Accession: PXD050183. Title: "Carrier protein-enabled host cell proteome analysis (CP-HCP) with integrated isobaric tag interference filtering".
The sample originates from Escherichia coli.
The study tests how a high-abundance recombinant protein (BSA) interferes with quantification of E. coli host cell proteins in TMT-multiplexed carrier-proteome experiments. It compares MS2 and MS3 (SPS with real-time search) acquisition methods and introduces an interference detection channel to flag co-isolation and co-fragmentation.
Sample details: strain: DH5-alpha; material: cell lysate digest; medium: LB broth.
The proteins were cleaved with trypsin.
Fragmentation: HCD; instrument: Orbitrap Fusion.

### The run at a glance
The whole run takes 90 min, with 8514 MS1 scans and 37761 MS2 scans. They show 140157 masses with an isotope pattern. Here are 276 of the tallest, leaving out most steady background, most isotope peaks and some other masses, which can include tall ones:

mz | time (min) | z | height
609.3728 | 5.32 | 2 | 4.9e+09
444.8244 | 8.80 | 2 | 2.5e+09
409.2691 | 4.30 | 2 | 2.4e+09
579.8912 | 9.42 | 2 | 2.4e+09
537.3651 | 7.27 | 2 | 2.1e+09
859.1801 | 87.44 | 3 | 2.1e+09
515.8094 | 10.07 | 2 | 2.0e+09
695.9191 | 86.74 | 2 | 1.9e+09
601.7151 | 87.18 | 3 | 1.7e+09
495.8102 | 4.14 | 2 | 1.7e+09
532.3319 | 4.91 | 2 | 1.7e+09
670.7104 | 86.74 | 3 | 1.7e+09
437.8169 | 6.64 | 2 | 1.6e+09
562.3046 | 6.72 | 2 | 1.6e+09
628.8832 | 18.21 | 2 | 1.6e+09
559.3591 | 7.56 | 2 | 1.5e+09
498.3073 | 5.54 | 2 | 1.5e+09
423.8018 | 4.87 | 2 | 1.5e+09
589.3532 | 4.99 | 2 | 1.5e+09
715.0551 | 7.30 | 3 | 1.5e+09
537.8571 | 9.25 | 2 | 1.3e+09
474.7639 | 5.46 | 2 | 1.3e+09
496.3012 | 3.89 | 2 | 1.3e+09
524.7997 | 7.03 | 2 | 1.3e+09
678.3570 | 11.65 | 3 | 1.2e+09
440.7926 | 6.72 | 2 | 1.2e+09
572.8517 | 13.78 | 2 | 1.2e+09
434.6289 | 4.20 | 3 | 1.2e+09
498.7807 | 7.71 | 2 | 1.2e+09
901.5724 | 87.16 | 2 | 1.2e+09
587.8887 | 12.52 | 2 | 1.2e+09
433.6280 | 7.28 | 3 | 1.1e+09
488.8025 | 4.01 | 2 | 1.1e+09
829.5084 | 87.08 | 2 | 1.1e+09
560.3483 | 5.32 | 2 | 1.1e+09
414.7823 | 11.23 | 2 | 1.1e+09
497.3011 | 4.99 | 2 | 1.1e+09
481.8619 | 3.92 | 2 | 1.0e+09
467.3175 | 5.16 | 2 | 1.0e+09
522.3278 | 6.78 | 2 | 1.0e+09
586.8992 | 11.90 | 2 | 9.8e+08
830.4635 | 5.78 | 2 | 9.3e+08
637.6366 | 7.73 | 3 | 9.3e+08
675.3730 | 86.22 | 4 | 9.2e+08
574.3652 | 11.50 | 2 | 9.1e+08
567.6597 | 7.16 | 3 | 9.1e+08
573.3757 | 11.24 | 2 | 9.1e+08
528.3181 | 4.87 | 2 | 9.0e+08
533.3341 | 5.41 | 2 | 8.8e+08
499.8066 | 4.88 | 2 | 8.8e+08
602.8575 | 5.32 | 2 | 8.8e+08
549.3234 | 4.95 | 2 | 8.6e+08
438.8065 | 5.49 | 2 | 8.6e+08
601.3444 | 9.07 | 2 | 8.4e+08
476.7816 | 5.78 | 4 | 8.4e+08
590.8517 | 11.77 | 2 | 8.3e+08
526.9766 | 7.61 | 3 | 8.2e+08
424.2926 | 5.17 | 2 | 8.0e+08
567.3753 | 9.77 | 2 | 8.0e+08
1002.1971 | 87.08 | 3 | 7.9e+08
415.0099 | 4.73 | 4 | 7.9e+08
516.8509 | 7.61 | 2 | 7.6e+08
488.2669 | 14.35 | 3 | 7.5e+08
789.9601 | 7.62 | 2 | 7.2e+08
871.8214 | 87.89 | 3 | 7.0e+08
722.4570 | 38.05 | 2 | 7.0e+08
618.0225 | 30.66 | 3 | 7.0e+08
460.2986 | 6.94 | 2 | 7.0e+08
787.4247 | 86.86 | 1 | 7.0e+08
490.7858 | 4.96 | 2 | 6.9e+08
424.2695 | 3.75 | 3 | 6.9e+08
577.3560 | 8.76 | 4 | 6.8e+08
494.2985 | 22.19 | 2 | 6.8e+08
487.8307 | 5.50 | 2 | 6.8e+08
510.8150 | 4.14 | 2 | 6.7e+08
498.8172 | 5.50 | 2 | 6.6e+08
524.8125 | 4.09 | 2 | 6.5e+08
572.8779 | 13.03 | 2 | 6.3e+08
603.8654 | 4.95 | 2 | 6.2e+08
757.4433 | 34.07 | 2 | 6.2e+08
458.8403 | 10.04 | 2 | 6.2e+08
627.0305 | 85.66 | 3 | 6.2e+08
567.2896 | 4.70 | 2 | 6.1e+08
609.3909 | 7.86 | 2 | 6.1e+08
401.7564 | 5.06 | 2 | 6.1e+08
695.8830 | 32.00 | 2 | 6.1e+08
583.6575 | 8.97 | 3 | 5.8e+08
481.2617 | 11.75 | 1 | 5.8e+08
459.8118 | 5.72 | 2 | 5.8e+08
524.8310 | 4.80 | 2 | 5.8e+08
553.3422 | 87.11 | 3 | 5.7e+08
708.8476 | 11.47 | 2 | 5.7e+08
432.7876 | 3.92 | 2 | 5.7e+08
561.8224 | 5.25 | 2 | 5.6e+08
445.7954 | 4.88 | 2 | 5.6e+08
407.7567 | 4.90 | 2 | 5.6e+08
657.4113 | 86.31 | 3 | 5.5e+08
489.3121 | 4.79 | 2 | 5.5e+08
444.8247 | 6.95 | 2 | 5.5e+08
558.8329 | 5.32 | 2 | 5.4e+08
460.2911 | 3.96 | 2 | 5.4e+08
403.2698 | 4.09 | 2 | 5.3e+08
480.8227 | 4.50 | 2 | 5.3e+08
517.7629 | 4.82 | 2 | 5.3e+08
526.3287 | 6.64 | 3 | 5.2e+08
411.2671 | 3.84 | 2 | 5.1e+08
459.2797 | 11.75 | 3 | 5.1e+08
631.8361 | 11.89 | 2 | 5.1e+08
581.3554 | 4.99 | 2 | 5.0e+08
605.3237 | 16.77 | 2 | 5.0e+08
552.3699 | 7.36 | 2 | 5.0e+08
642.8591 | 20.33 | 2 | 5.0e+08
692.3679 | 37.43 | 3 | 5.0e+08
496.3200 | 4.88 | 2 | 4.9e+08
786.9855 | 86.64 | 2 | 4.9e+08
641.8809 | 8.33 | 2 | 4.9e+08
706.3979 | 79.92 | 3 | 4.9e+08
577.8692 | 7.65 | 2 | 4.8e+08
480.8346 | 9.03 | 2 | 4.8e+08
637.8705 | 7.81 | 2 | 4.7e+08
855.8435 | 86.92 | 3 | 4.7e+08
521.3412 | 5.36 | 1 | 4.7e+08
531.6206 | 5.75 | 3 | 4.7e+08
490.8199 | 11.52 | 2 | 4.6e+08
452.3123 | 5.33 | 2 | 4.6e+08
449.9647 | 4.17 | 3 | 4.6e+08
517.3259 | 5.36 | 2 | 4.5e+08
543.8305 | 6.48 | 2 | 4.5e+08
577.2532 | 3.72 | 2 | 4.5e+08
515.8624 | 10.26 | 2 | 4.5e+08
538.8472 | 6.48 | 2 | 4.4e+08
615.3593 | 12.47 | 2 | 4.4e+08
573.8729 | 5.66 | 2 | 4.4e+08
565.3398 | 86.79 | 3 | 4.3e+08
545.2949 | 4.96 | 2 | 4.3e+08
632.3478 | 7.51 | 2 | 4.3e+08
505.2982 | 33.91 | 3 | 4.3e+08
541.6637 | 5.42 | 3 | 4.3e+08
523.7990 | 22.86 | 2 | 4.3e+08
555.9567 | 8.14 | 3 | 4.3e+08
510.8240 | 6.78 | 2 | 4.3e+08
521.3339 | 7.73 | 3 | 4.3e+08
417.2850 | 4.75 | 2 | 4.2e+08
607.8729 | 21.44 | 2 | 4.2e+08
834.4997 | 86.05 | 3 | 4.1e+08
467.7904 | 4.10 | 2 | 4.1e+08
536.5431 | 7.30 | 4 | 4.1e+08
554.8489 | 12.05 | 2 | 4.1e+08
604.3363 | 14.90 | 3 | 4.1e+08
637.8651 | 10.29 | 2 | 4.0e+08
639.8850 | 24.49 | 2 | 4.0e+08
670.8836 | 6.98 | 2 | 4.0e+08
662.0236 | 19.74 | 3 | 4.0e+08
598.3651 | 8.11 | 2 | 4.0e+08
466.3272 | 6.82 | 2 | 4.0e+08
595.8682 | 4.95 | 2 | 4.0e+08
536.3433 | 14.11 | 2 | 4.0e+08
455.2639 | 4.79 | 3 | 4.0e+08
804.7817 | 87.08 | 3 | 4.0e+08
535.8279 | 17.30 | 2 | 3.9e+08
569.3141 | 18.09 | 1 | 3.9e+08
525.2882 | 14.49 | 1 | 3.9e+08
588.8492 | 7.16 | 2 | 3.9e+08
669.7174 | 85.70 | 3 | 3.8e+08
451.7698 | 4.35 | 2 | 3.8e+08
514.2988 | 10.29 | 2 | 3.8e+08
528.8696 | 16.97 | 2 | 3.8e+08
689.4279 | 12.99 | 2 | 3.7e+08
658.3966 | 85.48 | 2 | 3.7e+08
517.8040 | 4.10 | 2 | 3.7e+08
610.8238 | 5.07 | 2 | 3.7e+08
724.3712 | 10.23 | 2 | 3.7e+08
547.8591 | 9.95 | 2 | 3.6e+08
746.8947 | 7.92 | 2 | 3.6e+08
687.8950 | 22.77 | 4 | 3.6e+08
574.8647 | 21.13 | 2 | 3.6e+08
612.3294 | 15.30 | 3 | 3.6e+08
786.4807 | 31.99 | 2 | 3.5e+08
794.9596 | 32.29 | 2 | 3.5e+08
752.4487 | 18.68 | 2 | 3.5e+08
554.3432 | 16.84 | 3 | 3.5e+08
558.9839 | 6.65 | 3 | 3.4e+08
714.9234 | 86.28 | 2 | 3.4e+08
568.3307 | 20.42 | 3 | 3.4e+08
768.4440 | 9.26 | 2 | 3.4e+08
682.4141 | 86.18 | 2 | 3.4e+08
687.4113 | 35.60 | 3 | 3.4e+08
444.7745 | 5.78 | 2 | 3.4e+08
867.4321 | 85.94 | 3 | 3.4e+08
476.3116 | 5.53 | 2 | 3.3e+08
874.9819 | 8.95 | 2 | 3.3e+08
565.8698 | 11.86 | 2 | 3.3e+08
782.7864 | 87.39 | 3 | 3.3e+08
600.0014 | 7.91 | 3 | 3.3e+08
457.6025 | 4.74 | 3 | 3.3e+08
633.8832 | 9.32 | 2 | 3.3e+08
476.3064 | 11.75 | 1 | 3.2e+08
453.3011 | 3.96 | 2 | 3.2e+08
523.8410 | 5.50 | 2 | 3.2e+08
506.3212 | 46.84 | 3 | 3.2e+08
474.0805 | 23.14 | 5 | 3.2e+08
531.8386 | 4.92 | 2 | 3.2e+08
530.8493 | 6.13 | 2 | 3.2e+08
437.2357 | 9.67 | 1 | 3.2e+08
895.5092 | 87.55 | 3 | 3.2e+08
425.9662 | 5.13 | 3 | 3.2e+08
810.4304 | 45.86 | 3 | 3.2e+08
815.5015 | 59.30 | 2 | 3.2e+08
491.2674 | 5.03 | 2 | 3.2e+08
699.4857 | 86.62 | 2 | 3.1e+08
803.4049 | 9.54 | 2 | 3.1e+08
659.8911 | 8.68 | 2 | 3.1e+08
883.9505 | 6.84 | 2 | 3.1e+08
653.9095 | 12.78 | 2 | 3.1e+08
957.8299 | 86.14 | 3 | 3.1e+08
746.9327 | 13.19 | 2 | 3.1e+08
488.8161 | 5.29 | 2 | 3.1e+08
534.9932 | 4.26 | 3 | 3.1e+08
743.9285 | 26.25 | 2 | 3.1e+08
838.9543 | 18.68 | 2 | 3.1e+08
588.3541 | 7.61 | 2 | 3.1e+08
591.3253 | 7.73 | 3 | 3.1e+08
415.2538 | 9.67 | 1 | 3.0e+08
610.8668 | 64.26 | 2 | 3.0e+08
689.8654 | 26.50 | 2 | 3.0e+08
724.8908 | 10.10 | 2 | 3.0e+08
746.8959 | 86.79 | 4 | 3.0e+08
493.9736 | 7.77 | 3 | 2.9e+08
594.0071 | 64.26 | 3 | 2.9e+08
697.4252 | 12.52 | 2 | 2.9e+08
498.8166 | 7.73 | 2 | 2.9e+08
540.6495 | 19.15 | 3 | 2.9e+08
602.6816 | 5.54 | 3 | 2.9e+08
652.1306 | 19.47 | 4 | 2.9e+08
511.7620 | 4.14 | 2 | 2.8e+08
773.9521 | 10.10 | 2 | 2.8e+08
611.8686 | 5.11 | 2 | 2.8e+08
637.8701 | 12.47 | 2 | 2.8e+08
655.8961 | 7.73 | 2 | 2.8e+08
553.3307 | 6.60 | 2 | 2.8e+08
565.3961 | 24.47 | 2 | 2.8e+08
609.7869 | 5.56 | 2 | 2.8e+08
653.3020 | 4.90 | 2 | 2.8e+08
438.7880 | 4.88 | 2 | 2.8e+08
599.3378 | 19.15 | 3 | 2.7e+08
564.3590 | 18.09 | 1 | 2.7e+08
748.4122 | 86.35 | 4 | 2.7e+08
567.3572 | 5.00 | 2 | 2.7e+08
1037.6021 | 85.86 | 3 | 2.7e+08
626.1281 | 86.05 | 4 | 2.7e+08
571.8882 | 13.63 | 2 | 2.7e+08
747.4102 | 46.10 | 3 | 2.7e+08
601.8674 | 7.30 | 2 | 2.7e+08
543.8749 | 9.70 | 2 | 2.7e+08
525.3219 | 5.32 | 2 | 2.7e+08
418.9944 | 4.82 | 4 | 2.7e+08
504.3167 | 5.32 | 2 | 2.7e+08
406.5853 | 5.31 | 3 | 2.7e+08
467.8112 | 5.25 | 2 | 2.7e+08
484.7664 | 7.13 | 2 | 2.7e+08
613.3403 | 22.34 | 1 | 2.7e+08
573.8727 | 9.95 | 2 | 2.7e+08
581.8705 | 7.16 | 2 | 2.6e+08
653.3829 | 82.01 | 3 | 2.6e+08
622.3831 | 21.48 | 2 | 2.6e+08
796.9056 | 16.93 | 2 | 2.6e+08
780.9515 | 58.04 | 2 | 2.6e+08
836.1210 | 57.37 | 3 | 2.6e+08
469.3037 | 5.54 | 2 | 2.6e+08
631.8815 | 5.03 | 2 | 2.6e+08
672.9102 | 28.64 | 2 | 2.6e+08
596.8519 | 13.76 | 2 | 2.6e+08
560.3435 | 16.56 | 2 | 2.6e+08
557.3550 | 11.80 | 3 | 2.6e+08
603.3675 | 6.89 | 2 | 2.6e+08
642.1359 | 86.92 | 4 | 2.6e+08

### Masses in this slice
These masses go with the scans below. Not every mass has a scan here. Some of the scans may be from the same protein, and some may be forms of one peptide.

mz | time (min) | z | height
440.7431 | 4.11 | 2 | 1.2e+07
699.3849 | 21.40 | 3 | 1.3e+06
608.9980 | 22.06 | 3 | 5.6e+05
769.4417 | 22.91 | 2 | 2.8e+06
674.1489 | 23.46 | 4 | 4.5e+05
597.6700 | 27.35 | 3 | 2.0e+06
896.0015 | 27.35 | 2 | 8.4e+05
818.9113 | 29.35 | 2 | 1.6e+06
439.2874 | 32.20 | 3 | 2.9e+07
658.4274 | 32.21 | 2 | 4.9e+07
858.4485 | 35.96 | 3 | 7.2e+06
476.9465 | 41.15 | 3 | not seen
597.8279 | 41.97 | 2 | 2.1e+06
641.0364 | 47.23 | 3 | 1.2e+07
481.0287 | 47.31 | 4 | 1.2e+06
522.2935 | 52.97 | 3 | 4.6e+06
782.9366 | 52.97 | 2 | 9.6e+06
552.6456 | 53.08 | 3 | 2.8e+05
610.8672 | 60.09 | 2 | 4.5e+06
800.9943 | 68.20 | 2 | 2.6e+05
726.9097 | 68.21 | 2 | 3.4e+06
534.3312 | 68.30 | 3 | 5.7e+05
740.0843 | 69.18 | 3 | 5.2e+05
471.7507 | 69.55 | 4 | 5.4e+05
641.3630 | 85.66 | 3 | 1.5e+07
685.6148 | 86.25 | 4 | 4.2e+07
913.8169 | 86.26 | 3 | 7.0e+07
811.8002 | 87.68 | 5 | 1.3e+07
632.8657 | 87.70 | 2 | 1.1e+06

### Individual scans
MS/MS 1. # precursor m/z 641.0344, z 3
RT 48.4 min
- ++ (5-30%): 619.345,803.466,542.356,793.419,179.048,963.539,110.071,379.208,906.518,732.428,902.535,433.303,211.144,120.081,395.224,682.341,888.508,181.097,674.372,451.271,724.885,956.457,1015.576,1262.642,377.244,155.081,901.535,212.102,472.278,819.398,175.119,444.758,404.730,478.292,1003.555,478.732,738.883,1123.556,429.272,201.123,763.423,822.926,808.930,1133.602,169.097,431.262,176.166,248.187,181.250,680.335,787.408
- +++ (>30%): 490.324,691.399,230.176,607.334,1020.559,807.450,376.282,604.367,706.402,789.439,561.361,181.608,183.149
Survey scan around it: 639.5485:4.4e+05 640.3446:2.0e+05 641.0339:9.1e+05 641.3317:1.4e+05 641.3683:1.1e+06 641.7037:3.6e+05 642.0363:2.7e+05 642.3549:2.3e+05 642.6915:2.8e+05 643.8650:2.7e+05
Possible sequences: {"(+229.16)-FTEVTVGGPLSNNK(+229.16)": "confident"}
Source protein: Pyruvate kinase II (pykA, P21599)
Ion assignments: 120.08 (F immonium) | 155.08 (internal-GP) | 183.15 (internal-PL-CO) | 201.12 (internal-VT) | 211.14 (internal-PL) | 212.10 (internal-GGP) | 376.28 (y1) | 377.24 (b1) | 451.27 (y6++) | 478.29 (b2) | 490.32 (y2) | 604.37 (y3) | 607.33 (b3) | 674.37 (y4-NH3) | 691.40 (y4) | 706.40 (b4) | 789.44 (b5-H2O) | 807.45 (b5) | 888.51 (b6-H2O) | 901.54 (y6) | 906.52 (b6) | 963.54 (b7) | 1015.58 (y8) | 1020.56 (b8)

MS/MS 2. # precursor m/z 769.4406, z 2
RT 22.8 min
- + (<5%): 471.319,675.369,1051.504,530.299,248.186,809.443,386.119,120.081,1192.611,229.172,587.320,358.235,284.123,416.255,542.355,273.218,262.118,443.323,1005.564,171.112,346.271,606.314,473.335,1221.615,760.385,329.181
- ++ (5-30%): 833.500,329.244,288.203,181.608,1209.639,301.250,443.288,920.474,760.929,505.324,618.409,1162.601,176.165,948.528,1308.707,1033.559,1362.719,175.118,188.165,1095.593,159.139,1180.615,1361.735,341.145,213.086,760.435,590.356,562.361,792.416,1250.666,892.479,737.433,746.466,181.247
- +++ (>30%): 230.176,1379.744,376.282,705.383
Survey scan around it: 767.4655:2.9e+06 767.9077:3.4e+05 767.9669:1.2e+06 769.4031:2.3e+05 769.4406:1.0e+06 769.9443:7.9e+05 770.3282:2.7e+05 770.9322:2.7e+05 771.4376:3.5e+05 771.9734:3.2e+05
Possible sequences: {"(+229.16)-VNFDSQLEK(+229.16)": "confident"}
Source protein: Uncharacterized protein YjaG (yjaG, P32680)
Ion assignments: 120.08 (F immonium) | 301.25 (a1) | 329.24 (b1) | 376.28 (y1) | 443.29 (b2) | 505.32 (y2) | 562.36 (a3) | 590.36 (b3) | 618.41 (y3) | 705.38 (b4) | 746.47 (y4) | 760.44 (p-H2O++) | 760.93 (p-NH3++) | 792.42 (b5) | 833.50 (y5) | 892.48 (a6) | 920.47 (b6) | 948.53 (y6) | 1005.56 (a7) | 1033.56 (b7) | 1095.59 (y7) | 1162.60 (b8) | 1192.61 (y8-NH3) | 1209.64 (y8)

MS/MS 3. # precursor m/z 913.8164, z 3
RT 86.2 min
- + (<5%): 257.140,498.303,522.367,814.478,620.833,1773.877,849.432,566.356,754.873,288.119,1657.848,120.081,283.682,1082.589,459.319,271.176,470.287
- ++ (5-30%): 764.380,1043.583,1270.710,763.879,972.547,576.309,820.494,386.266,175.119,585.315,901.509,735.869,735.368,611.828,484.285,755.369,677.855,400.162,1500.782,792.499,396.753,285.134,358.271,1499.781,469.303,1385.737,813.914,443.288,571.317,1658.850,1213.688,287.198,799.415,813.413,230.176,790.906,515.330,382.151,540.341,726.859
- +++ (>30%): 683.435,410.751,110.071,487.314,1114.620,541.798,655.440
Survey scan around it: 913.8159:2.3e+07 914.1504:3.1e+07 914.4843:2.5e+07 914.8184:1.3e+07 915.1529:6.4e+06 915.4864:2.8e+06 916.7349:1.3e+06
Possible sequences: {"(+229.16)-GVTPVHFDSANDGVAAASEAVNLLR": "confident"}
Source protein: Pyruvate kinase II (pykA, P21599)
Ion assignments: 110.07 (H immonium) | 120.08 (F immonium) | 175.12 (y1) | 257.14 (internal-HF-CO) | 271.18 (y2-NH3) | 285.13 (internal-HF) | 288.12 (internal-ASE) | 358.27 (a2) | 386.27 (b2) | 400.16 (internal-HFD) | 410.75 (b6++) | 459.32 (a3) | 469.30 (b3-H2O) | 484.29 (b7++) | 487.31 (b3) | 498.30 (y4-NH3) | 515.33 (y4) | 541.80 (b8++) | 566.36 (b4-H2O) | 576.31 (b9-H2O++) | 585.32 (b9++) | 611.83 (b10-H2O++) | 620.83 (b10++) | 655.44 (a5) | 677.86 (b11++) | 683.44 (b5) | 726.86 (b12-NH3++) | 735.37 (b12++) | 735.87 (b12++ iso1) | 754.87 (b13-H2O++) | 755.37 (b13-NH3++) | 763.88 (b13++) | 764.38 (b13++ iso1) | 792.50 (a6) | 813.41 (b14++) | 813.91 (b14++ iso1) | 814.48 (y7) | 820.49 (b6) | 901.51 (y8) | 972.55 (y9) | 1043.58 (y10) | 1082.59 (b8) | 1114.62 (y11) | 1213.69 (y12) | 1270.71 (y13) | 1385.74 (y14) | 1499.78 (y15) | 1500.78 (y15 iso1) | 1657.85 (y17) | 1658.85 (y17 iso1)

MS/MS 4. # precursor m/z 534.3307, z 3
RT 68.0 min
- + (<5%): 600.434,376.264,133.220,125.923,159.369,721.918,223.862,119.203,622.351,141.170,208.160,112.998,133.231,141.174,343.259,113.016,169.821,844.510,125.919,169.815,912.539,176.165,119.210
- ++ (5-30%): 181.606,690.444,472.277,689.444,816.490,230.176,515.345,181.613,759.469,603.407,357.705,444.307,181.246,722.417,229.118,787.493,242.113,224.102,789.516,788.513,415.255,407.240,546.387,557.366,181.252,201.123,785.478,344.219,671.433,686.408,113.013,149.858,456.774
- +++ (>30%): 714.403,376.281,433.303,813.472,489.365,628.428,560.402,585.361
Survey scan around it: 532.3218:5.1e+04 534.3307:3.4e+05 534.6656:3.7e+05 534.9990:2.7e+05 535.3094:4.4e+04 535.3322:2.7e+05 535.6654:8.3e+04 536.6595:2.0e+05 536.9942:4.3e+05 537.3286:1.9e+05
Possible sequences: {"(+229.16)-NAGIEVVEALK(+229.16)": "confident"}
Source protein: Cardiolipin synthase A (clsA, Q8XCC6)
Ion assignments: 344.22 (b1) | 376.28 (y1) | 415.26 (b2) | 472.28 (b3) | 489.37 (y2) | 557.37 (a4) | 560.40 (y3) | 585.36 (b4) | 671.43 (y4-H2O) | 686.41 (a5) | 689.44 (y4) | 714.40 (b5) | 785.48 (a6) | 788.51 (y5) | 789.52 (y5 iso1) | 813.47 (b6) | 912.54 (b7)

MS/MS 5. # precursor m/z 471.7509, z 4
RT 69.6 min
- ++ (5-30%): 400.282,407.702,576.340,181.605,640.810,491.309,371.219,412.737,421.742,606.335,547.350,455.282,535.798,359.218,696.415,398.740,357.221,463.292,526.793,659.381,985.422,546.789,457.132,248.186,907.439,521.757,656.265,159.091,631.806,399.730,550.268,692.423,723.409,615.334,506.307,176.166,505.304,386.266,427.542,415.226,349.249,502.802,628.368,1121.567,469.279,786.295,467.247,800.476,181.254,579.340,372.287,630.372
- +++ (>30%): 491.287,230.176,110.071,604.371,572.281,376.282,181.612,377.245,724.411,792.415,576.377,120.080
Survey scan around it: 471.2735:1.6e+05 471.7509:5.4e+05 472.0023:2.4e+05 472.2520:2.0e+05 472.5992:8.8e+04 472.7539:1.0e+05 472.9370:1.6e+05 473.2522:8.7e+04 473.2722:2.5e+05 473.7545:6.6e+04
Possible sequences: none found

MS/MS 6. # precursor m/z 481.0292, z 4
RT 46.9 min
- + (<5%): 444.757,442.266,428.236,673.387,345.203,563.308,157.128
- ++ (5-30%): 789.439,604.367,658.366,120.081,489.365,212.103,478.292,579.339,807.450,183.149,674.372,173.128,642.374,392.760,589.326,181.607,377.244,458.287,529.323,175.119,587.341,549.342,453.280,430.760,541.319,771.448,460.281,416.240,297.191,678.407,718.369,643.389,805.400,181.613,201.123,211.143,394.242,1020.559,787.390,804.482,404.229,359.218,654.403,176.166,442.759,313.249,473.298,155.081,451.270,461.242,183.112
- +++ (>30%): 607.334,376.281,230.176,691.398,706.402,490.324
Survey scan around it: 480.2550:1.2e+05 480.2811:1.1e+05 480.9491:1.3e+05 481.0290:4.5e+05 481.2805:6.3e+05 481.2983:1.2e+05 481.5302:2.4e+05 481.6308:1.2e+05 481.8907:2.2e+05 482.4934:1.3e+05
The same neutral mass as scan 1, at another charge, but 2 min earlier. The peaks in common include scan 1's b4, b5, b8, y1, y2, y3, y4 and y6++.
Possible sequences: {"(+229.16)-FTEVTVGGPLSNNK(+229.16)": "confident"}
Source protein: Pyruvate kinase II (pykA, P21599)
Ion assignments: 120.08 (F immonium) | 155.08 (internal-GP) | 173.13 (internal-VT-CO) | 183.11 (internal-VT-H2O) | 183.15 (internal-PL-CO) | 201.12 (internal-VT) | 211.14 (internal-PL) | 212.10 (internal-GGP) | 376.28 (y1) | 377.24 (b1) | 442.27 (y6-H2O++) | 442.76 (y6-NH3++) | 451.27 (y6++) | 460.28 (b2-H2O) | 473.30 (y2-NH3) | 478.29 (b2) | 490.32 (y2) | 579.34 (a3) | 587.34 (y3-NH3) | 589.33 (b3-H2O) | 604.37 (y3) | 607.33 (b3) | 673.39 (y4-H2O) | 674.37 (y4-NH3) | 678.41 (a4) | 691.40 (y4) | 706.40 (b4) | 789.44 (b5-H2O) | 804.48 (y5) | 807.45 (b5) | 1020.56 (b8)

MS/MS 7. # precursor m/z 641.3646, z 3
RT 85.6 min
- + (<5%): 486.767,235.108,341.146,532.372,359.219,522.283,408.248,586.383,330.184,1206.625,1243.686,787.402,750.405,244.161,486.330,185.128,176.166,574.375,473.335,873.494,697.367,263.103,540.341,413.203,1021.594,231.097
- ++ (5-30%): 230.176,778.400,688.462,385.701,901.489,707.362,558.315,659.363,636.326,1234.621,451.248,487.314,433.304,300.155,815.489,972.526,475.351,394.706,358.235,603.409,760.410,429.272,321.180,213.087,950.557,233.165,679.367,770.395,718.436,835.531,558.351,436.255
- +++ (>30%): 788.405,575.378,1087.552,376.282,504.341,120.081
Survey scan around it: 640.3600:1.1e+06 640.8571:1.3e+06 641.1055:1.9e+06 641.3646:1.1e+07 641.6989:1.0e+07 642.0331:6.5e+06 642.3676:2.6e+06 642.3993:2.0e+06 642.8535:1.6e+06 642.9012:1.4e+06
Possible sequences: {"(+229.16)-QAETEIADFIAQK(+229.16)": "confident"}
Source protein: Protein GnsA (gnsA, P0AC92)
Ion assignments: 120.08 (F immonium) | 185.13 (internal-IA) | 213.09 (internal-ET-H2O) | 231.10 (internal-ET) | 235.11 (internal-DF-CO) | 244.16 (y2-NH3++) | 263.10 (internal-DF) | 300.16 (internal-IAD) | 358.24 (b1) | 376.28 (y1) | 429.27 (b2) | 486.33 (y2-H2O) | 487.31 (y2-NH3) | 504.34 (y2) | 558.32 (b3) | 558.35 (y3-NH3) | 575.38 (y3) | 659.36 (b4) | 688.46 (y4) | 760.41 (a5) | 770.40 (b5-H2O) | 788.41 (b5) | 835.53 (y5) | 873.49 (a6) | 901.49 (b6) | 950.56 (y6) | 972.53 (b7) | 1021.59 (y7) | 1087.55 (b8) | 1206.63 (a9) | 1234.62 (b9)

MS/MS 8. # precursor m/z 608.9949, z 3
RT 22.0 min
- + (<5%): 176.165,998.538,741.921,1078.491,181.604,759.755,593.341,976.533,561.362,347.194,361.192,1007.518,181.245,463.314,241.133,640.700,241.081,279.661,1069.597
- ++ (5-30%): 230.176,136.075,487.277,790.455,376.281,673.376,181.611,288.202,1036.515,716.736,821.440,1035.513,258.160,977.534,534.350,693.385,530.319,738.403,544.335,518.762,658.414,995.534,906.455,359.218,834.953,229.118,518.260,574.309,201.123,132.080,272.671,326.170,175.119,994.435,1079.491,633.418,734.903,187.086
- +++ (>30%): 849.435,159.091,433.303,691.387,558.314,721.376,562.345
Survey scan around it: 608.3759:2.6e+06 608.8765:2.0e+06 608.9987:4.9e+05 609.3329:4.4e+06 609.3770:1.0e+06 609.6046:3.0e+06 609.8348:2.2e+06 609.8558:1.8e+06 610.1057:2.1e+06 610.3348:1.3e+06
Possible sequences: {"(+229.16)-EQAYQWVEEGK(+229.16)": "confident"}
Source protein: ADP-ribose pyrophosphatase (nudF, P83843)
Ion assignments: 136.08 (Y immonium) | 159.09 (W immonium) | 272.67 (y3-H2O++) | 359.22 (b1) | 376.28 (y1) | 433.30 (y2) | 487.28 (b2) | 530.32 (a3) | 544.34 (y3-H2O) | 558.31 (b3) | 562.35 (y3) | 673.38 (y4-H2O) | 691.39 (y4) | 693.39 (a4) | 721.38 (b4) | 790.46 (y5) | 821.44 (a5) | 849.44 (b5) | 976.53 (y6) | 1007.52 (a6) | 1035.51 (b6) | 1036.52 (b6 iso1)

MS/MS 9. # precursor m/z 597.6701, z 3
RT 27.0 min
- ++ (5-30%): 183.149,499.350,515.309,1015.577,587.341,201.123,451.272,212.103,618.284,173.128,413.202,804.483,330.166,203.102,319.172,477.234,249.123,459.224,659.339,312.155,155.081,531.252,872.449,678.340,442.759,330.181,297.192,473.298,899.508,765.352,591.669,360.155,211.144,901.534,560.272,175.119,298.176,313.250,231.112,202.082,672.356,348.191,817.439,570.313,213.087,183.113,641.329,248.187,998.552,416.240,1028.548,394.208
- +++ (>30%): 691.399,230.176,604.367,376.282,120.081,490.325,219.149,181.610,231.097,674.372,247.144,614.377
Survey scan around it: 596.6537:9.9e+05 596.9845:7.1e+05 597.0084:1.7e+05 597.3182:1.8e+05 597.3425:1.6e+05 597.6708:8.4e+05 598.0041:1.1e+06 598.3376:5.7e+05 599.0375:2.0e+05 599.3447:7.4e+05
Compared with scan 1, the neutral mass is about 130.09 Da lighter. Recurring here: that scan's y1, y2, y3, y4, y6, y6++ and y8. Moved by the same mass: that scan's b1 to 247.14 (b2 here), b2 to 348.19 (b3 here), b3 to 477.23 (b4 here).
Possible sequences: {"VFTEVTVGGPLSNNK(+229.16)": "confident"}
Source protein: Pyruvate kinase II (pykA, P21599)
Ion assignments: 120.08 (F immonium) | 155.08 (internal-GP) | 173.13 (internal-VT-CO) | 183.11 (internal-VT-H2O) | 183.15 (internal-PL-CO) | 201.12 (internal-VT) | 202.08 (internal-SN) | 203.10 (internal-TE-CO) | 211.14 (internal-PL) | 212.10 (internal-GGP) | 213.09 (internal-TE-H2O) | 219.15 (a2) | 231.10 (internal-TE) | 231.11 (internal-FT-H2O) | 247.14 (b2) | 249.12 (internal-FT) | 298.18 (internal-PLS) | 312.16 (internal-TEV-H2O) | 330.17 (internal-TEV) | 330.18 (b3-H2O) | 348.19 (b3) | 376.28 (y1) | 442.76 (y6-NH3++) | 451.27 (y6++) | 459.22 (b4-H2O) | 473.30 (y2-NH3) | 477.23 (b4) | 490.33 (y2) | 587.34 (y3-NH3) | 591.67 (p-H2O+++) | 604.37 (y3) | 659.34 (b6-H2O) | 674.37 (y4-NH3) | 691.40 (y4) | 804.48 (y5) | 872.45 (b9-H2O) | 901.53 (y6) | 998.55 (y8-NH3) | 1015.58 (y8)

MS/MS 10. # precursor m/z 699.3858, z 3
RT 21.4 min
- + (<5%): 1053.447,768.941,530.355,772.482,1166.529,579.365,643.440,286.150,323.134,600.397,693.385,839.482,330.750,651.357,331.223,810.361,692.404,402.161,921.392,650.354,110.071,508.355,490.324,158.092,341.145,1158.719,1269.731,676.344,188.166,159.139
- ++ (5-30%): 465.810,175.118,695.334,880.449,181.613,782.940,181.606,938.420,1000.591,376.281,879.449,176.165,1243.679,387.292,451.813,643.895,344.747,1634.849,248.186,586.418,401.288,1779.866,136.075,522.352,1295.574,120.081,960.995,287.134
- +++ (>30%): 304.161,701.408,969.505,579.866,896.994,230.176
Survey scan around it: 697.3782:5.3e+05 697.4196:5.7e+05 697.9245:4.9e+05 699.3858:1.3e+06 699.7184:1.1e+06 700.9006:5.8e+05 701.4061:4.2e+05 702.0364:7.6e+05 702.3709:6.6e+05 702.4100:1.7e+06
Possible sequences: {"(+229.16)-TK(+229.16)IELDQDYIDER": "confident"}
Source protein: tRNA/tmRNA (uracil-C(5))-methyltransferase (trmA, P23003)
Ion assignments: 136.08 (Y immonium) | 158.09 (y1-NH3) | 175.12 (y1) | 286.15 (y2-H2O) | 287.13 (y2-NH3) | 304.16 (y2) | 331.22 (b1) | 344.75 (b2++) | 401.29 (b3++) | 402.16 (y3-NH3) | 465.81 (b4++) | 522.35 (b5++) | 579.87 (b6++) | 600.40 (internal-K(+229.16)IE) | 643.90 (b7++) | 692.40 (b8-H2O++) | 693.39 (p-H2O+++) | 695.33 (y5) | 701.41 (b8++) | 782.94 (b9++) | 810.36 (y6) | 839.48 (b10++) | 896.99 (b11++) | 921.39 (y7-NH3) | 938.42 (y7) | 1053.45 (y8) | 1158.72 (b6) | 1166.53 (y9) | 1269.73 (b7-NH3) | 1295.57 (y10)

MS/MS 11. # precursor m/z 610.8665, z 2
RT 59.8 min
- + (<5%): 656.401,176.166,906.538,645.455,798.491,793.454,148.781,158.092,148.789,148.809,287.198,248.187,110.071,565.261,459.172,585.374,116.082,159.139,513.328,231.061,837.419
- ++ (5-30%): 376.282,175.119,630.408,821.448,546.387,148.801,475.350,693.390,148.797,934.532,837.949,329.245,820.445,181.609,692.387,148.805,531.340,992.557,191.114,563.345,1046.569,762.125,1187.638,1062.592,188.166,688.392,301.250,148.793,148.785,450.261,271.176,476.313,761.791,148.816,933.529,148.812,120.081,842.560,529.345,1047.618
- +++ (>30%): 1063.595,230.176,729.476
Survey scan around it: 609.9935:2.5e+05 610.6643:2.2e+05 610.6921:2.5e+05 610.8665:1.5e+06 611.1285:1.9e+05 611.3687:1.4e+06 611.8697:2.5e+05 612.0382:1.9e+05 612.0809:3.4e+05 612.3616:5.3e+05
Possible sequences: {"(+229.16)-GYLEQLLR": "probable"}
Source protein: Alpha-S1-casein (CSN1S1, P02662, Bos taurus), a common contaminant
Ion assignments: 158.09 (y1-NH3) | 175.12 (y1) | 271.18 (y2-NH3) | 287.20 (b1) | 450.26 (b2) | 529.35 (y4) | 563.35 (b3) | 692.39 (b4) | 820.45 (b5) | 933.53 (b6) | 934.53 (y7)

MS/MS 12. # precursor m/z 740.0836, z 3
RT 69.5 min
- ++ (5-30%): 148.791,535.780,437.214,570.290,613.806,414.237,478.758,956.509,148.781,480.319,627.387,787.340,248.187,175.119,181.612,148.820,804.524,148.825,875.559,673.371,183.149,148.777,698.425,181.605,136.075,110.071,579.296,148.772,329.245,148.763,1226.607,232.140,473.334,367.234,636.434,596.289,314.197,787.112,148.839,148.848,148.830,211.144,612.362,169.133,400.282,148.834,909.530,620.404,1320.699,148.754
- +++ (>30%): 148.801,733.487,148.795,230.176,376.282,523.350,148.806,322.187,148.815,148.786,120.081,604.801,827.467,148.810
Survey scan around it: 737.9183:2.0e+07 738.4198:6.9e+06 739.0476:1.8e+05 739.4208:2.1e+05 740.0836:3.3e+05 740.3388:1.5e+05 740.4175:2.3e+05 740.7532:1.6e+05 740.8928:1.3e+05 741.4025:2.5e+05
Possible sequences: {"(+229.16)-HIFAEENSSVAAPLFK(+229.16)": "confident"}
Source protein: Cardiolipin synthase A (clsA, Q8XCC6)
Ion assignments: 110.07 (H immonium) | 120.08 (F immonium) | 314.20 (b3++) | 367.23 (b1) | 376.28 (y1) | 414.24 (b5++) | 478.76 (b6++) | 480.32 (b2) | 523.35 (y2) | 535.78 (b7++) | 570.29 (b8-H2O++) | 579.30 (b8++) | 613.81 (b9-H2O++) | 627.39 (b3) | 636.43 (y3) | 698.43 (b4) | 733.49 (y4) | 804.52 (y5) | 827.47 (b5) | 875.56 (y6) | 956.51 (b6) | 1226.61 (b9-H2O)

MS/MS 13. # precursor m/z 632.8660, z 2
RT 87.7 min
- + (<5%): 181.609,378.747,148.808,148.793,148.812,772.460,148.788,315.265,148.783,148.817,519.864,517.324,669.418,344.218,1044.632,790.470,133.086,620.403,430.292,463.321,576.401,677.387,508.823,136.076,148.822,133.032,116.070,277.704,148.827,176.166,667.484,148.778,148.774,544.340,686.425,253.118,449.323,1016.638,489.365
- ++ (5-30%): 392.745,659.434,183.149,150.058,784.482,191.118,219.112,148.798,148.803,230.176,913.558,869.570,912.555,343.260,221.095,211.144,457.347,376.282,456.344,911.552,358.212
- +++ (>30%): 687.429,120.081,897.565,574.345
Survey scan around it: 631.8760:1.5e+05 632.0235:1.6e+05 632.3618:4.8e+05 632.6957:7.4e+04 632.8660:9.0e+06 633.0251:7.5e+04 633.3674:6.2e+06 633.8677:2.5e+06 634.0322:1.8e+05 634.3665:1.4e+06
Possible sequences: {"(+229.16)-ISSGLPIFAM": "confident"}
Source protein: Pyruvate kinase II (pykA, P21599)
Ion assignments: 120.08 (F immonium) | 150.06 (y1) | 183.15 (internal-LP-CO) | 191.12 (internal-FA-CO) | 211.14 (internal-LP) | 219.11 (internal-FA) | 221.10 (y2) | 315.27 (a1) | 343.26 (b1) | 358.21 (internal-PIF) | 430.29 (b2) | 517.32 (b3) | 574.35 (b4) | 659.43 (a5) | 669.42 (b5-H2O) | 687.43 (b5) | 784.48 (b6) | 869.57 (a7) | 897.57 (b7) | 1016.64 (a8) | 1044.63 (b8)

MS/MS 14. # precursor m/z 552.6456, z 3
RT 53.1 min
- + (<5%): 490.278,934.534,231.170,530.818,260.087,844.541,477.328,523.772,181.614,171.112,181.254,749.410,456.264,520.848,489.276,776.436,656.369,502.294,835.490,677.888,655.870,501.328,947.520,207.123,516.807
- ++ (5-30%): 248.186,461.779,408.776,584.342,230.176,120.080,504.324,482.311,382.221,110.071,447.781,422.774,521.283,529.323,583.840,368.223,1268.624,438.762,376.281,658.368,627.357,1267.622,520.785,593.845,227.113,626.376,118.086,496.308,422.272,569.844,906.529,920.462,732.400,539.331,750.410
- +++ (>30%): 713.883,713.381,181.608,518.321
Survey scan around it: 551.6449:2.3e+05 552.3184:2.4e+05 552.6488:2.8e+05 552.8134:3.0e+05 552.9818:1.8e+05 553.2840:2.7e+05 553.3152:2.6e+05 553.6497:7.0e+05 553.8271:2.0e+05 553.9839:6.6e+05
Possible sequences: {"(+229.16)-DK(+229.16)GYLMSGDLV": "confident"}
Source protein: Pyruvate kinase II (pykA, P21599)
Ion assignments: 118.09 (y1) | 231.17 (y2) | 461.78 (b4++) | 518.32 (b5++) | 583.84 (b6++) | 627.36 (b7++) | 655.87 (b8++) | 656.37 (y10++) | 713.38 (b9++) | 713.88 (b9++ iso1)

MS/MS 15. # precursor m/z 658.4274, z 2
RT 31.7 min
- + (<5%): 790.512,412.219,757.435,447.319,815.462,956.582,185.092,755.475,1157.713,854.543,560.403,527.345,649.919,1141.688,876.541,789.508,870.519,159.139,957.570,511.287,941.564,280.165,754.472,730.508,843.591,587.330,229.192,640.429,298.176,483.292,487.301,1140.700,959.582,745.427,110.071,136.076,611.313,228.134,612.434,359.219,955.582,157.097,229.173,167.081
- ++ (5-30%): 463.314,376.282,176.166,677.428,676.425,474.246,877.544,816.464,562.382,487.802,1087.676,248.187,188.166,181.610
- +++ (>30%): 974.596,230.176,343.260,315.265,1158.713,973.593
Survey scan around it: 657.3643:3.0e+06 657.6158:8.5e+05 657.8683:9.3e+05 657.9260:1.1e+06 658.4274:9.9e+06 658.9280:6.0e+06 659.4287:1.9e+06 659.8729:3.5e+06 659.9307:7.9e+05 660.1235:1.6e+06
Possible sequences: {"(+229.16)-IPSINVSK(+229.16)": "confident"}
Source protein: Pyruvate kinase II (pykA, P21599)
Ion assignments: 315.27 (a1) | 343.26 (b1) | 376.28 (y1) | 463.31 (y2) | 487.30 (y7++) | 527.35 (b3) | 562.38 (y3) | 612.43 (a4) | 640.43 (b4) | 649.92 (p-NH3++) | 676.43 (y4) | 754.47 (b5) | 789.51 (y5) | 876.54 (y6) | 955.58 (y7-H2O) | 956.58 (y7-NH3) | 973.59 (y7)

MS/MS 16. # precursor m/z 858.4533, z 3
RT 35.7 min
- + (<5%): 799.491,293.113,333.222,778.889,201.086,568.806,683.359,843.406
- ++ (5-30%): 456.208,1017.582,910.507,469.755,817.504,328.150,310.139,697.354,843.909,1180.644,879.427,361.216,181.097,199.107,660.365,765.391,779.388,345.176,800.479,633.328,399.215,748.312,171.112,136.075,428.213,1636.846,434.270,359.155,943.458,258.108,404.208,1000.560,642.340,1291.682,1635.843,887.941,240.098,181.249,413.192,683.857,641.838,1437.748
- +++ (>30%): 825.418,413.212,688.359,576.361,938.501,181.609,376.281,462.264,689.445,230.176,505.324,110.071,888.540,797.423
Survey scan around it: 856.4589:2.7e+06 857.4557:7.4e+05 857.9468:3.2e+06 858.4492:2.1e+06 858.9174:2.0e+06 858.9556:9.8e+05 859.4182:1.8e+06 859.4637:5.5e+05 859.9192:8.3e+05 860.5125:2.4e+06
Possible sequences: {"(+229.16)-MTPEHLPTEQYEAQLAEK(+229.16)": "confident"}
Source protein: tRNA/tmRNA (uracil-C(5))-methyltransferase (trmA, P23003)
Ion assignments: 110.07 (H immonium) | 136.08 (Y immonium) | 171.11 (internal-TP-CO) | 181.10 (internal-TP-H2O) | 199.11 (internal-TP) | 201.09 (internal-EA) | 240.10 (internal-EQ-H2O) | 258.11 (internal-EQ) | 293.11 (internal-YE) | 310.14 (internal-TPE-H2O) | 328.15 (internal-TPE) | 333.22 (a1) | 361.22 (b1) | 376.28 (y1) | 404.21 (b5-H2O++) | 413.21 (b5++) | 434.27 (a2) | 462.26 (b2) | 469.76 (b6++) | 505.32 (y2) | 568.81 (b8++) | 576.36 (y3) | 633.33 (b9++) | 660.37 (a4) | 688.36 (b4) | 689.45 (y4) | 697.35 (b10++) | 778.89 (b11++) | 797.42 (a5) | 799.49 (y5-H2O) | 800.48 (y5-NH3) | 817.50 (y5) | 825.42 (b5) | 843.41 (b12++) | 888.54 (y6) | 910.51 (a6) | 938.50 (b6) | 1000.56 (y7-NH3) | 1017.58 (y7) | 1180.64 (y8) | 1291.68 (y9-NH3) | 1437.75 (y10) | 1635.84 (y12) | 1636.85 (y12 iso1)

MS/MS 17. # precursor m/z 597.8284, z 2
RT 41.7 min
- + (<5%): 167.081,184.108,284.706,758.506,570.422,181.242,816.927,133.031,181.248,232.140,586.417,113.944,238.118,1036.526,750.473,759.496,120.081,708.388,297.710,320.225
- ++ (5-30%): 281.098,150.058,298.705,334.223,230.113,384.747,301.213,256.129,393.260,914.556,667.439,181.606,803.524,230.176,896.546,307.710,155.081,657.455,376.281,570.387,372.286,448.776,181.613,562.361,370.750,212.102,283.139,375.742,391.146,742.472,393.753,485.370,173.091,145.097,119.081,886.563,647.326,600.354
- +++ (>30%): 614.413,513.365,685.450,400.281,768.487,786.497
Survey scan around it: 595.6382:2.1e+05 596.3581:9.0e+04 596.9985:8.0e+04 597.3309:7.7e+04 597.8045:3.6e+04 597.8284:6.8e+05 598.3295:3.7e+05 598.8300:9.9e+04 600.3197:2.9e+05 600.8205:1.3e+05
Possible sequences: {"(+229.16)-AVITATQMM": "confident"}
Source protein: Pyruvate kinase II (pykA, P21599)
Ion assignments: 145.10 (internal-TA-CO) | 150.06 (y1) | 155.08 (internal-TA-H2O) | 173.09 (internal-TA) | 281.10 (y2) | 301.21 (b1) | 372.29 (a2) | 400.28 (b2) | 485.37 (a3) | 513.37 (b3) | 586.42 (a4) | 614.41 (b4) | 657.46 (a5) | 667.44 (b5-H2O) | 685.45 (b5) | 758.51 (a6) | 768.49 (b6-H2O) | 786.50 (b6) | 886.56 (a7) | 896.55 (b7-H2O) | 914.56 (b7)

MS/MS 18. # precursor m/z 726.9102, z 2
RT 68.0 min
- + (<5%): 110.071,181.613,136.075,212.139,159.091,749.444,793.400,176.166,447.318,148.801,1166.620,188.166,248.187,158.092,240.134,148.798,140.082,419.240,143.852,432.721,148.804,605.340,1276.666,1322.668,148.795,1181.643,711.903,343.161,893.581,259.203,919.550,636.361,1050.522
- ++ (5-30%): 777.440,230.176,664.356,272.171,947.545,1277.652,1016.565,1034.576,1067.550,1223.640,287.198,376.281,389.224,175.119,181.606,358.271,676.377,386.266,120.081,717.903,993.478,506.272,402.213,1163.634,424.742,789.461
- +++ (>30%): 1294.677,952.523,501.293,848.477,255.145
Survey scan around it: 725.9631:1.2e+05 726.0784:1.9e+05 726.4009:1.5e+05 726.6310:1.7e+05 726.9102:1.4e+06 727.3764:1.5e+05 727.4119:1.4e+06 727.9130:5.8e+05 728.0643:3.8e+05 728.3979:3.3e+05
Possible sequences: {"(+229.16)-GVDYLAVSFPR": "confident"}
Source protein: Pyruvate kinase II (pykA, P21599)
Ion assignments: 120.08 (F immonium) | 136.08 (Y immonium) | 158.09 (y1-NH3) | 175.12 (y1) | 255.15 (y2-NH3) | 272.17 (y2) | 402.21 (y3-NH3) | 419.24 (y3) | 501.29 (b3) | 506.27 (y4) | 605.34 (y5) | 664.36 (b4) | 676.38 (y6) | 717.90 (p-H2O++) | 749.44 (a5) | 777.44 (b5) | 789.46 (y7) | 848.48 (b6) | 919.55 (a7) | 947.55 (b7) | 952.52 (y8) | 1016.57 (b8-H2O) | 1034.58 (b8) | 1050.52 (y9-NH3) | 1067.55 (y9) | 1163.63 (b9-H2O) | 1166.62 (y10) | 1181.64 (b9)

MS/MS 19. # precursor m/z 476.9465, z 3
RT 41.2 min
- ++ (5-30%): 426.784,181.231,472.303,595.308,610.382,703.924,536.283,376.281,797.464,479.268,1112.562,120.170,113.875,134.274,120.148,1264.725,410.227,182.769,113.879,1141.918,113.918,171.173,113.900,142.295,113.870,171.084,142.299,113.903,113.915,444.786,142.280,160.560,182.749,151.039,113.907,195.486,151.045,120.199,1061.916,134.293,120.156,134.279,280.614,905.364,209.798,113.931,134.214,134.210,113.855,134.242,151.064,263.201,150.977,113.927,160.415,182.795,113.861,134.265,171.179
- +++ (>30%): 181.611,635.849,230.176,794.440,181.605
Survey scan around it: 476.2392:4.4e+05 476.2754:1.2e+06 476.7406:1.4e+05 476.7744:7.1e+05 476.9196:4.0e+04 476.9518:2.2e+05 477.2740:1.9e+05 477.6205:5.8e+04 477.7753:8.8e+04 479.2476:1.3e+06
Possible sequences: no confident match

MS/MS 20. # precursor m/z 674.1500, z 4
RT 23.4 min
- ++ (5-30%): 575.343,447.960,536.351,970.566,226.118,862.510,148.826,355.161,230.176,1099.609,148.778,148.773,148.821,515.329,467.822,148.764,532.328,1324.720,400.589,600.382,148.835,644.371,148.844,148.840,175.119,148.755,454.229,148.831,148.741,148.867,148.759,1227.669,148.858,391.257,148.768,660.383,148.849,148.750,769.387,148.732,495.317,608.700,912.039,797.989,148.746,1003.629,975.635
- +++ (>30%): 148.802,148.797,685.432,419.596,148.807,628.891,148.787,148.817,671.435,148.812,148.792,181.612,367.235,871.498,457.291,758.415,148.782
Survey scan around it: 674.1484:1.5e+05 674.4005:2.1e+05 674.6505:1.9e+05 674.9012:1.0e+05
Possible sequences: {"(+229.16)-HPIK(+229.16)HQGLPQEVLNENLLR": "confident"}
Source protein: Alpha-S1-casein (CSN1S1, P02662, Bos taurus), a common contaminant
Ion assignments: 175.12 (y1) | 355.16 (internal-PQE) | 367.24 (b1) | 400.59 (b6+++) | 419.60 (b7+++) | 454.23 (internal-PQEV) | 457.29 (b8+++) | 467.82 (b4++) | 515.33 (y4) | 532.33 (b10+++) | 536.35 (b5++) | 575.34 (b11+++) | 600.38 (b6++) | 628.89 (b7++) | 644.37 (y5) | 685.43 (b8++) | 758.42 (y6) | 797.99 (b10++) | 862.51 (b11++) | 871.50 (y7) | 912.04 (b12++) | 970.57 (y8) | 1099.61 (y9) | 1227.67 (y10) | 1324.72 (y11)

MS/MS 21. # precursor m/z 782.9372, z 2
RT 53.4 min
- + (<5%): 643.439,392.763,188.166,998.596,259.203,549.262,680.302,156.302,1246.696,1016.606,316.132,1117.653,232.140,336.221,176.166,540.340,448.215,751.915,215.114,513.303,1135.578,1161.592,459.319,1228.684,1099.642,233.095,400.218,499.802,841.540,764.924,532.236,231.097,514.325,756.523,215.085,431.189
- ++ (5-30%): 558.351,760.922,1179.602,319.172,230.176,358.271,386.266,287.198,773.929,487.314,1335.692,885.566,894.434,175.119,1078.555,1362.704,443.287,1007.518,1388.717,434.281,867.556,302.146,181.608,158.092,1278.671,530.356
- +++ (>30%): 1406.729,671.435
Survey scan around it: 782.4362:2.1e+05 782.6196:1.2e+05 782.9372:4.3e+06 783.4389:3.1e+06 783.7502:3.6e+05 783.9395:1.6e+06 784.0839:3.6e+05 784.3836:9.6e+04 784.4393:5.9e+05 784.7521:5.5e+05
Possible sequences: {"(+229.16)-GVTAIITMTESGR": "confident"}
Source protein: Pyruvate kinase II (pykA, P21599)
Ion assignments: 158.09 (y1-NH3) | 175.12 (y1) | 215.09 (internal-TM-H2O) | 215.11 (y2-NH3) | 231.10 (internal-TE) | 232.14 (y2) | 233.10 (internal-TM) | 302.15 (y3-NH3) | 319.17 (y3) | 431.19 (y4-NH3) | 448.22 (y4) | 532.24 (y5-NH3) | 549.26 (y5) | 671.44 (b5) | 680.30 (y6) | 773.93 (p-H2O++) | 867.56 (b7-H2O) | 885.57 (b7) | 894.43 (y8) | 998.60 (b8-H2O) | 1007.52 (y9) | 1016.61 (b8) | 1078.56 (y10) | 1099.64 (b9-H2O) | 1117.65 (b9) | 1161.59 (y11-H2O) | 1179.60 (y11) | 1228.68 (b10-H2O) | 1246.70 (b10) | 1278.67 (y12)

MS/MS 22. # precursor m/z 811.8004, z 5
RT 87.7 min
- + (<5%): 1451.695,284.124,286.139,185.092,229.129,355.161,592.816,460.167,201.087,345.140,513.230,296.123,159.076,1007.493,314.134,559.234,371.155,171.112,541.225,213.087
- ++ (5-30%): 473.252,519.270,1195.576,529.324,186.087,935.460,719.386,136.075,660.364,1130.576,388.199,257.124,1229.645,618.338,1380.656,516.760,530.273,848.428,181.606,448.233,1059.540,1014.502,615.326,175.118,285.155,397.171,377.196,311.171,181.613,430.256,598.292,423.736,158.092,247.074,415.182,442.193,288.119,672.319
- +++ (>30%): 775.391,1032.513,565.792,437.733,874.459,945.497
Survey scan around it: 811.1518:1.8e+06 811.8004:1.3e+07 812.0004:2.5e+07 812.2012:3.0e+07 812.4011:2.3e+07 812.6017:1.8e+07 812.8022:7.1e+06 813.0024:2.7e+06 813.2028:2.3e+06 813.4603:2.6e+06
Possible sequences: {"(+229.16)-AEVMDVANAVLDGTDAVMLSAETAAGQYPSETVAAMAR": "confident"}
Source protein: Pyruvate kinase II (pykA, P21599)
Ion assignments: 136.08 (Y immonium) | 158.09 (y1-NH3) | 159.08 (internal-GT) | 171.11 (internal-VA) | 175.12 (y1) | 185.09 (internal-PS) | 186.09 (internal-AN) | 201.09 (internal-AE) | 229.13 (y2-NH3) | 247.07 (internal-MD) | 257.12 (internal-ANA) | 285.16 (internal-VAN) | 286.14 (internal-DVA) | 288.12 (internal-TDA) | 296.12 (internal-PSE-H2O) | 314.13 (internal-PSE) | 345.14 (internal-GTDA) | 377.20 (y3) | 415.18 (internal-PSET) | 448.23 (y4) | 516.76 (y10++) | 519.27 (y5) | 598.29 (y11++) | 618.34 (y6) | 660.36 (b4) | 719.39 (y7) | 775.39 (b5) | 848.43 (y8) | 874.46 (b6) | 935.46 (y9) | 945.50 (b7) | 1014.50 (y10-H2O) | 1032.51 (y10) | 1059.54 (b8) | 1130.58 (b9) | 1195.58 (y11) | 1229.65 (b10) | 1380.66 (y13) | 1451.70 (y14)

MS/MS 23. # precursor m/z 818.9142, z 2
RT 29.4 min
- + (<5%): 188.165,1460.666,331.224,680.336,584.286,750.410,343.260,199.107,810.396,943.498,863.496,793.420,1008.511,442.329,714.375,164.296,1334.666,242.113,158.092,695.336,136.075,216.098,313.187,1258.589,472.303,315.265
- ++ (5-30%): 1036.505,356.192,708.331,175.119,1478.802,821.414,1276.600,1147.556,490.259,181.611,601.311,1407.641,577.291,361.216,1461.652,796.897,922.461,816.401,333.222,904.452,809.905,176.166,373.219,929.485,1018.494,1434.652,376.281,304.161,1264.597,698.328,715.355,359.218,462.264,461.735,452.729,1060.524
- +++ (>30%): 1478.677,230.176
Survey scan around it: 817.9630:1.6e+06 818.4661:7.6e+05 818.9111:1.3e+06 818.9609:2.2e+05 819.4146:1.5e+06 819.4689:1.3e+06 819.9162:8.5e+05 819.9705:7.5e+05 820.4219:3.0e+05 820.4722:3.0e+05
Possible sequences: {"(+229.16)-MESMITNPMPTR": "confident"}
Source protein: Pyruvate kinase II (pykA, P21599)
Ion assignments: 158.09 (y1-NH3) | 175.12 (y1) | 199.11 (internal-PT) | 216.10 (internal-TN) | 333.22 (a1) | 356.19 (y3-NH3) | 361.22 (b1) | 373.22 (y3) | 462.26 (a2) | 490.26 (b2) | 577.29 (b3) | 584.29 (y5-NH3) | 601.31 (y5) | 698.33 (y6-NH3) | 708.33 (b4) | 715.36 (y6) | 809.91 (p-H2O++) | 810.40 (p-NH3++) | 816.40 (y7) | 821.41 (b5) | 904.45 (b6-H2O) | 922.46 (b6) | 929.49 (y8) | 1008.51 (a7) | 1018.49 (b7-H2O) | 1036.51 (b7) | 1060.52 (y9) | 1147.56 (y10) | 1258.59 (y11-H2O) | 1264.60 (b9) | 1276.60 (y11)

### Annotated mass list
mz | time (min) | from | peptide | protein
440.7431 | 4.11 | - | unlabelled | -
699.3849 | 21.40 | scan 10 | (+229.16)-TK(+229.16)IELDQDYIDER | trmA
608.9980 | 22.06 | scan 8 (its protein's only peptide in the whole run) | (+229.16)-EQAYQWVEEGK(+229.16) | nudF (rests on one peptide)
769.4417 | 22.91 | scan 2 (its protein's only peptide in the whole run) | (+229.16)-VNFDSQLEK(+229.16) | yjaG (rests on one peptide)
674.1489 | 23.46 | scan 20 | (+229.16)-HPIK(+229.16)HQGLPQEVLNENLLR | CSN1S1 of Bos taurus, a contaminant
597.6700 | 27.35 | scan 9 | VFTEVTVGGPLSNNK(+229.16) | pykA
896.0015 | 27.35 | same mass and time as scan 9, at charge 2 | VFTEVTVGGPLSNNK(+229.16) | pykA
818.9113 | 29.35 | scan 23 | (+229.16)-MESMITNPMPTR | pykA
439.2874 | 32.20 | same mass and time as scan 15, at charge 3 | (+229.16)-IPSINVSK(+229.16) | pykA
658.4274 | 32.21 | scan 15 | (+229.16)-IPSINVSK(+229.16) | pykA
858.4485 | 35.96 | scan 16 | (+229.16)-MTPEHLPTEQYEAQLAEK(+229.16) | trmA
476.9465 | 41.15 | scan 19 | unlabelled | -
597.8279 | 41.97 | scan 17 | (+229.16)-AVITATQMM | pykA
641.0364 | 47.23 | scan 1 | (+229.16)-FTEVTVGGPLSNNK(+229.16) | pykA
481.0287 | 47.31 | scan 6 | (+229.16)-FTEVTVGGPLSNNK(+229.16) | pykA
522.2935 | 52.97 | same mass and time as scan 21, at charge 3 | (+229.16)-GVTAIITMTESGR | pykA
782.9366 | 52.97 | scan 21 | (+229.16)-GVTAIITMTESGR | pykA
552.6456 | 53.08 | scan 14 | (+229.16)-DK(+229.16)GYLMSGDLV | pykA
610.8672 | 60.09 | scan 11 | (+229.16)-GYLEQLLR | CSN1S1 of Bos taurus, a contaminant
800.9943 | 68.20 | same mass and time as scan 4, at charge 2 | (+229.16)-NAGIEVVEALK(+229.16) | clsA
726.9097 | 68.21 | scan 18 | (+229.16)-GVDYLAVSFPR | pykA
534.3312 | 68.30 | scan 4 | (+229.16)-NAGIEVVEALK(+229.16) | clsA
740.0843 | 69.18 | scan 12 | (+229.16)-HIFAEENSSVAAPLFK(+229.16) | clsA
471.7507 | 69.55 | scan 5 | unlabelled | -
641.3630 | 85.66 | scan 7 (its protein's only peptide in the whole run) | (+229.16)-QAETEIADFIAQK(+229.16) | gnsA (rests on one peptide)
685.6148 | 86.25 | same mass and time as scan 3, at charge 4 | (+229.16)-GVTPVHFDSANDGVAAASEAVNLLR | pykA
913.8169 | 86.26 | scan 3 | (+229.16)-GVTPVHFDSANDGVAAASEAVNLLR | pykA
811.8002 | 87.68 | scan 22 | (+229.16)-AEVMDVANAVLDGTDAVMLSAETAAGQYPSETVAAMAR | pykA
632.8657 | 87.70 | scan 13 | (+229.16)-ISSGLPIFAM | pykA

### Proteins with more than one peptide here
- Scans 1, 3, 6, 9, 13, 14, 15, 17, 18, 21, 22 and 23: 11 peptides of Pyruvate kinase II (pykA, P21599). These scans cover residues 146-160, 189-199, 279-336, 344-351, 378-390, 398-407 and 422-457 of its 480 residues.
- Scans 4 and 12: 2 peptides of Cardiolipin synthase A (clsA, Q8XCC6). These scans cover residues 90-105 and 198-208 of its 486 residues.
- Scans 10 and 16: 2 peptides of tRNA/tmRNA (uracil-C(5))-methyltransferase (trmA, P23003). These scans cover residues 1-18 and 159-171 of its 366 residues.
- Scans 11 and 20: 2 peptides of Alpha-S1-casein (CSN1S1, P02662, Bos taurus), a common contaminant. These scans cover residues 19-37 and 108-115 of its 214 residues.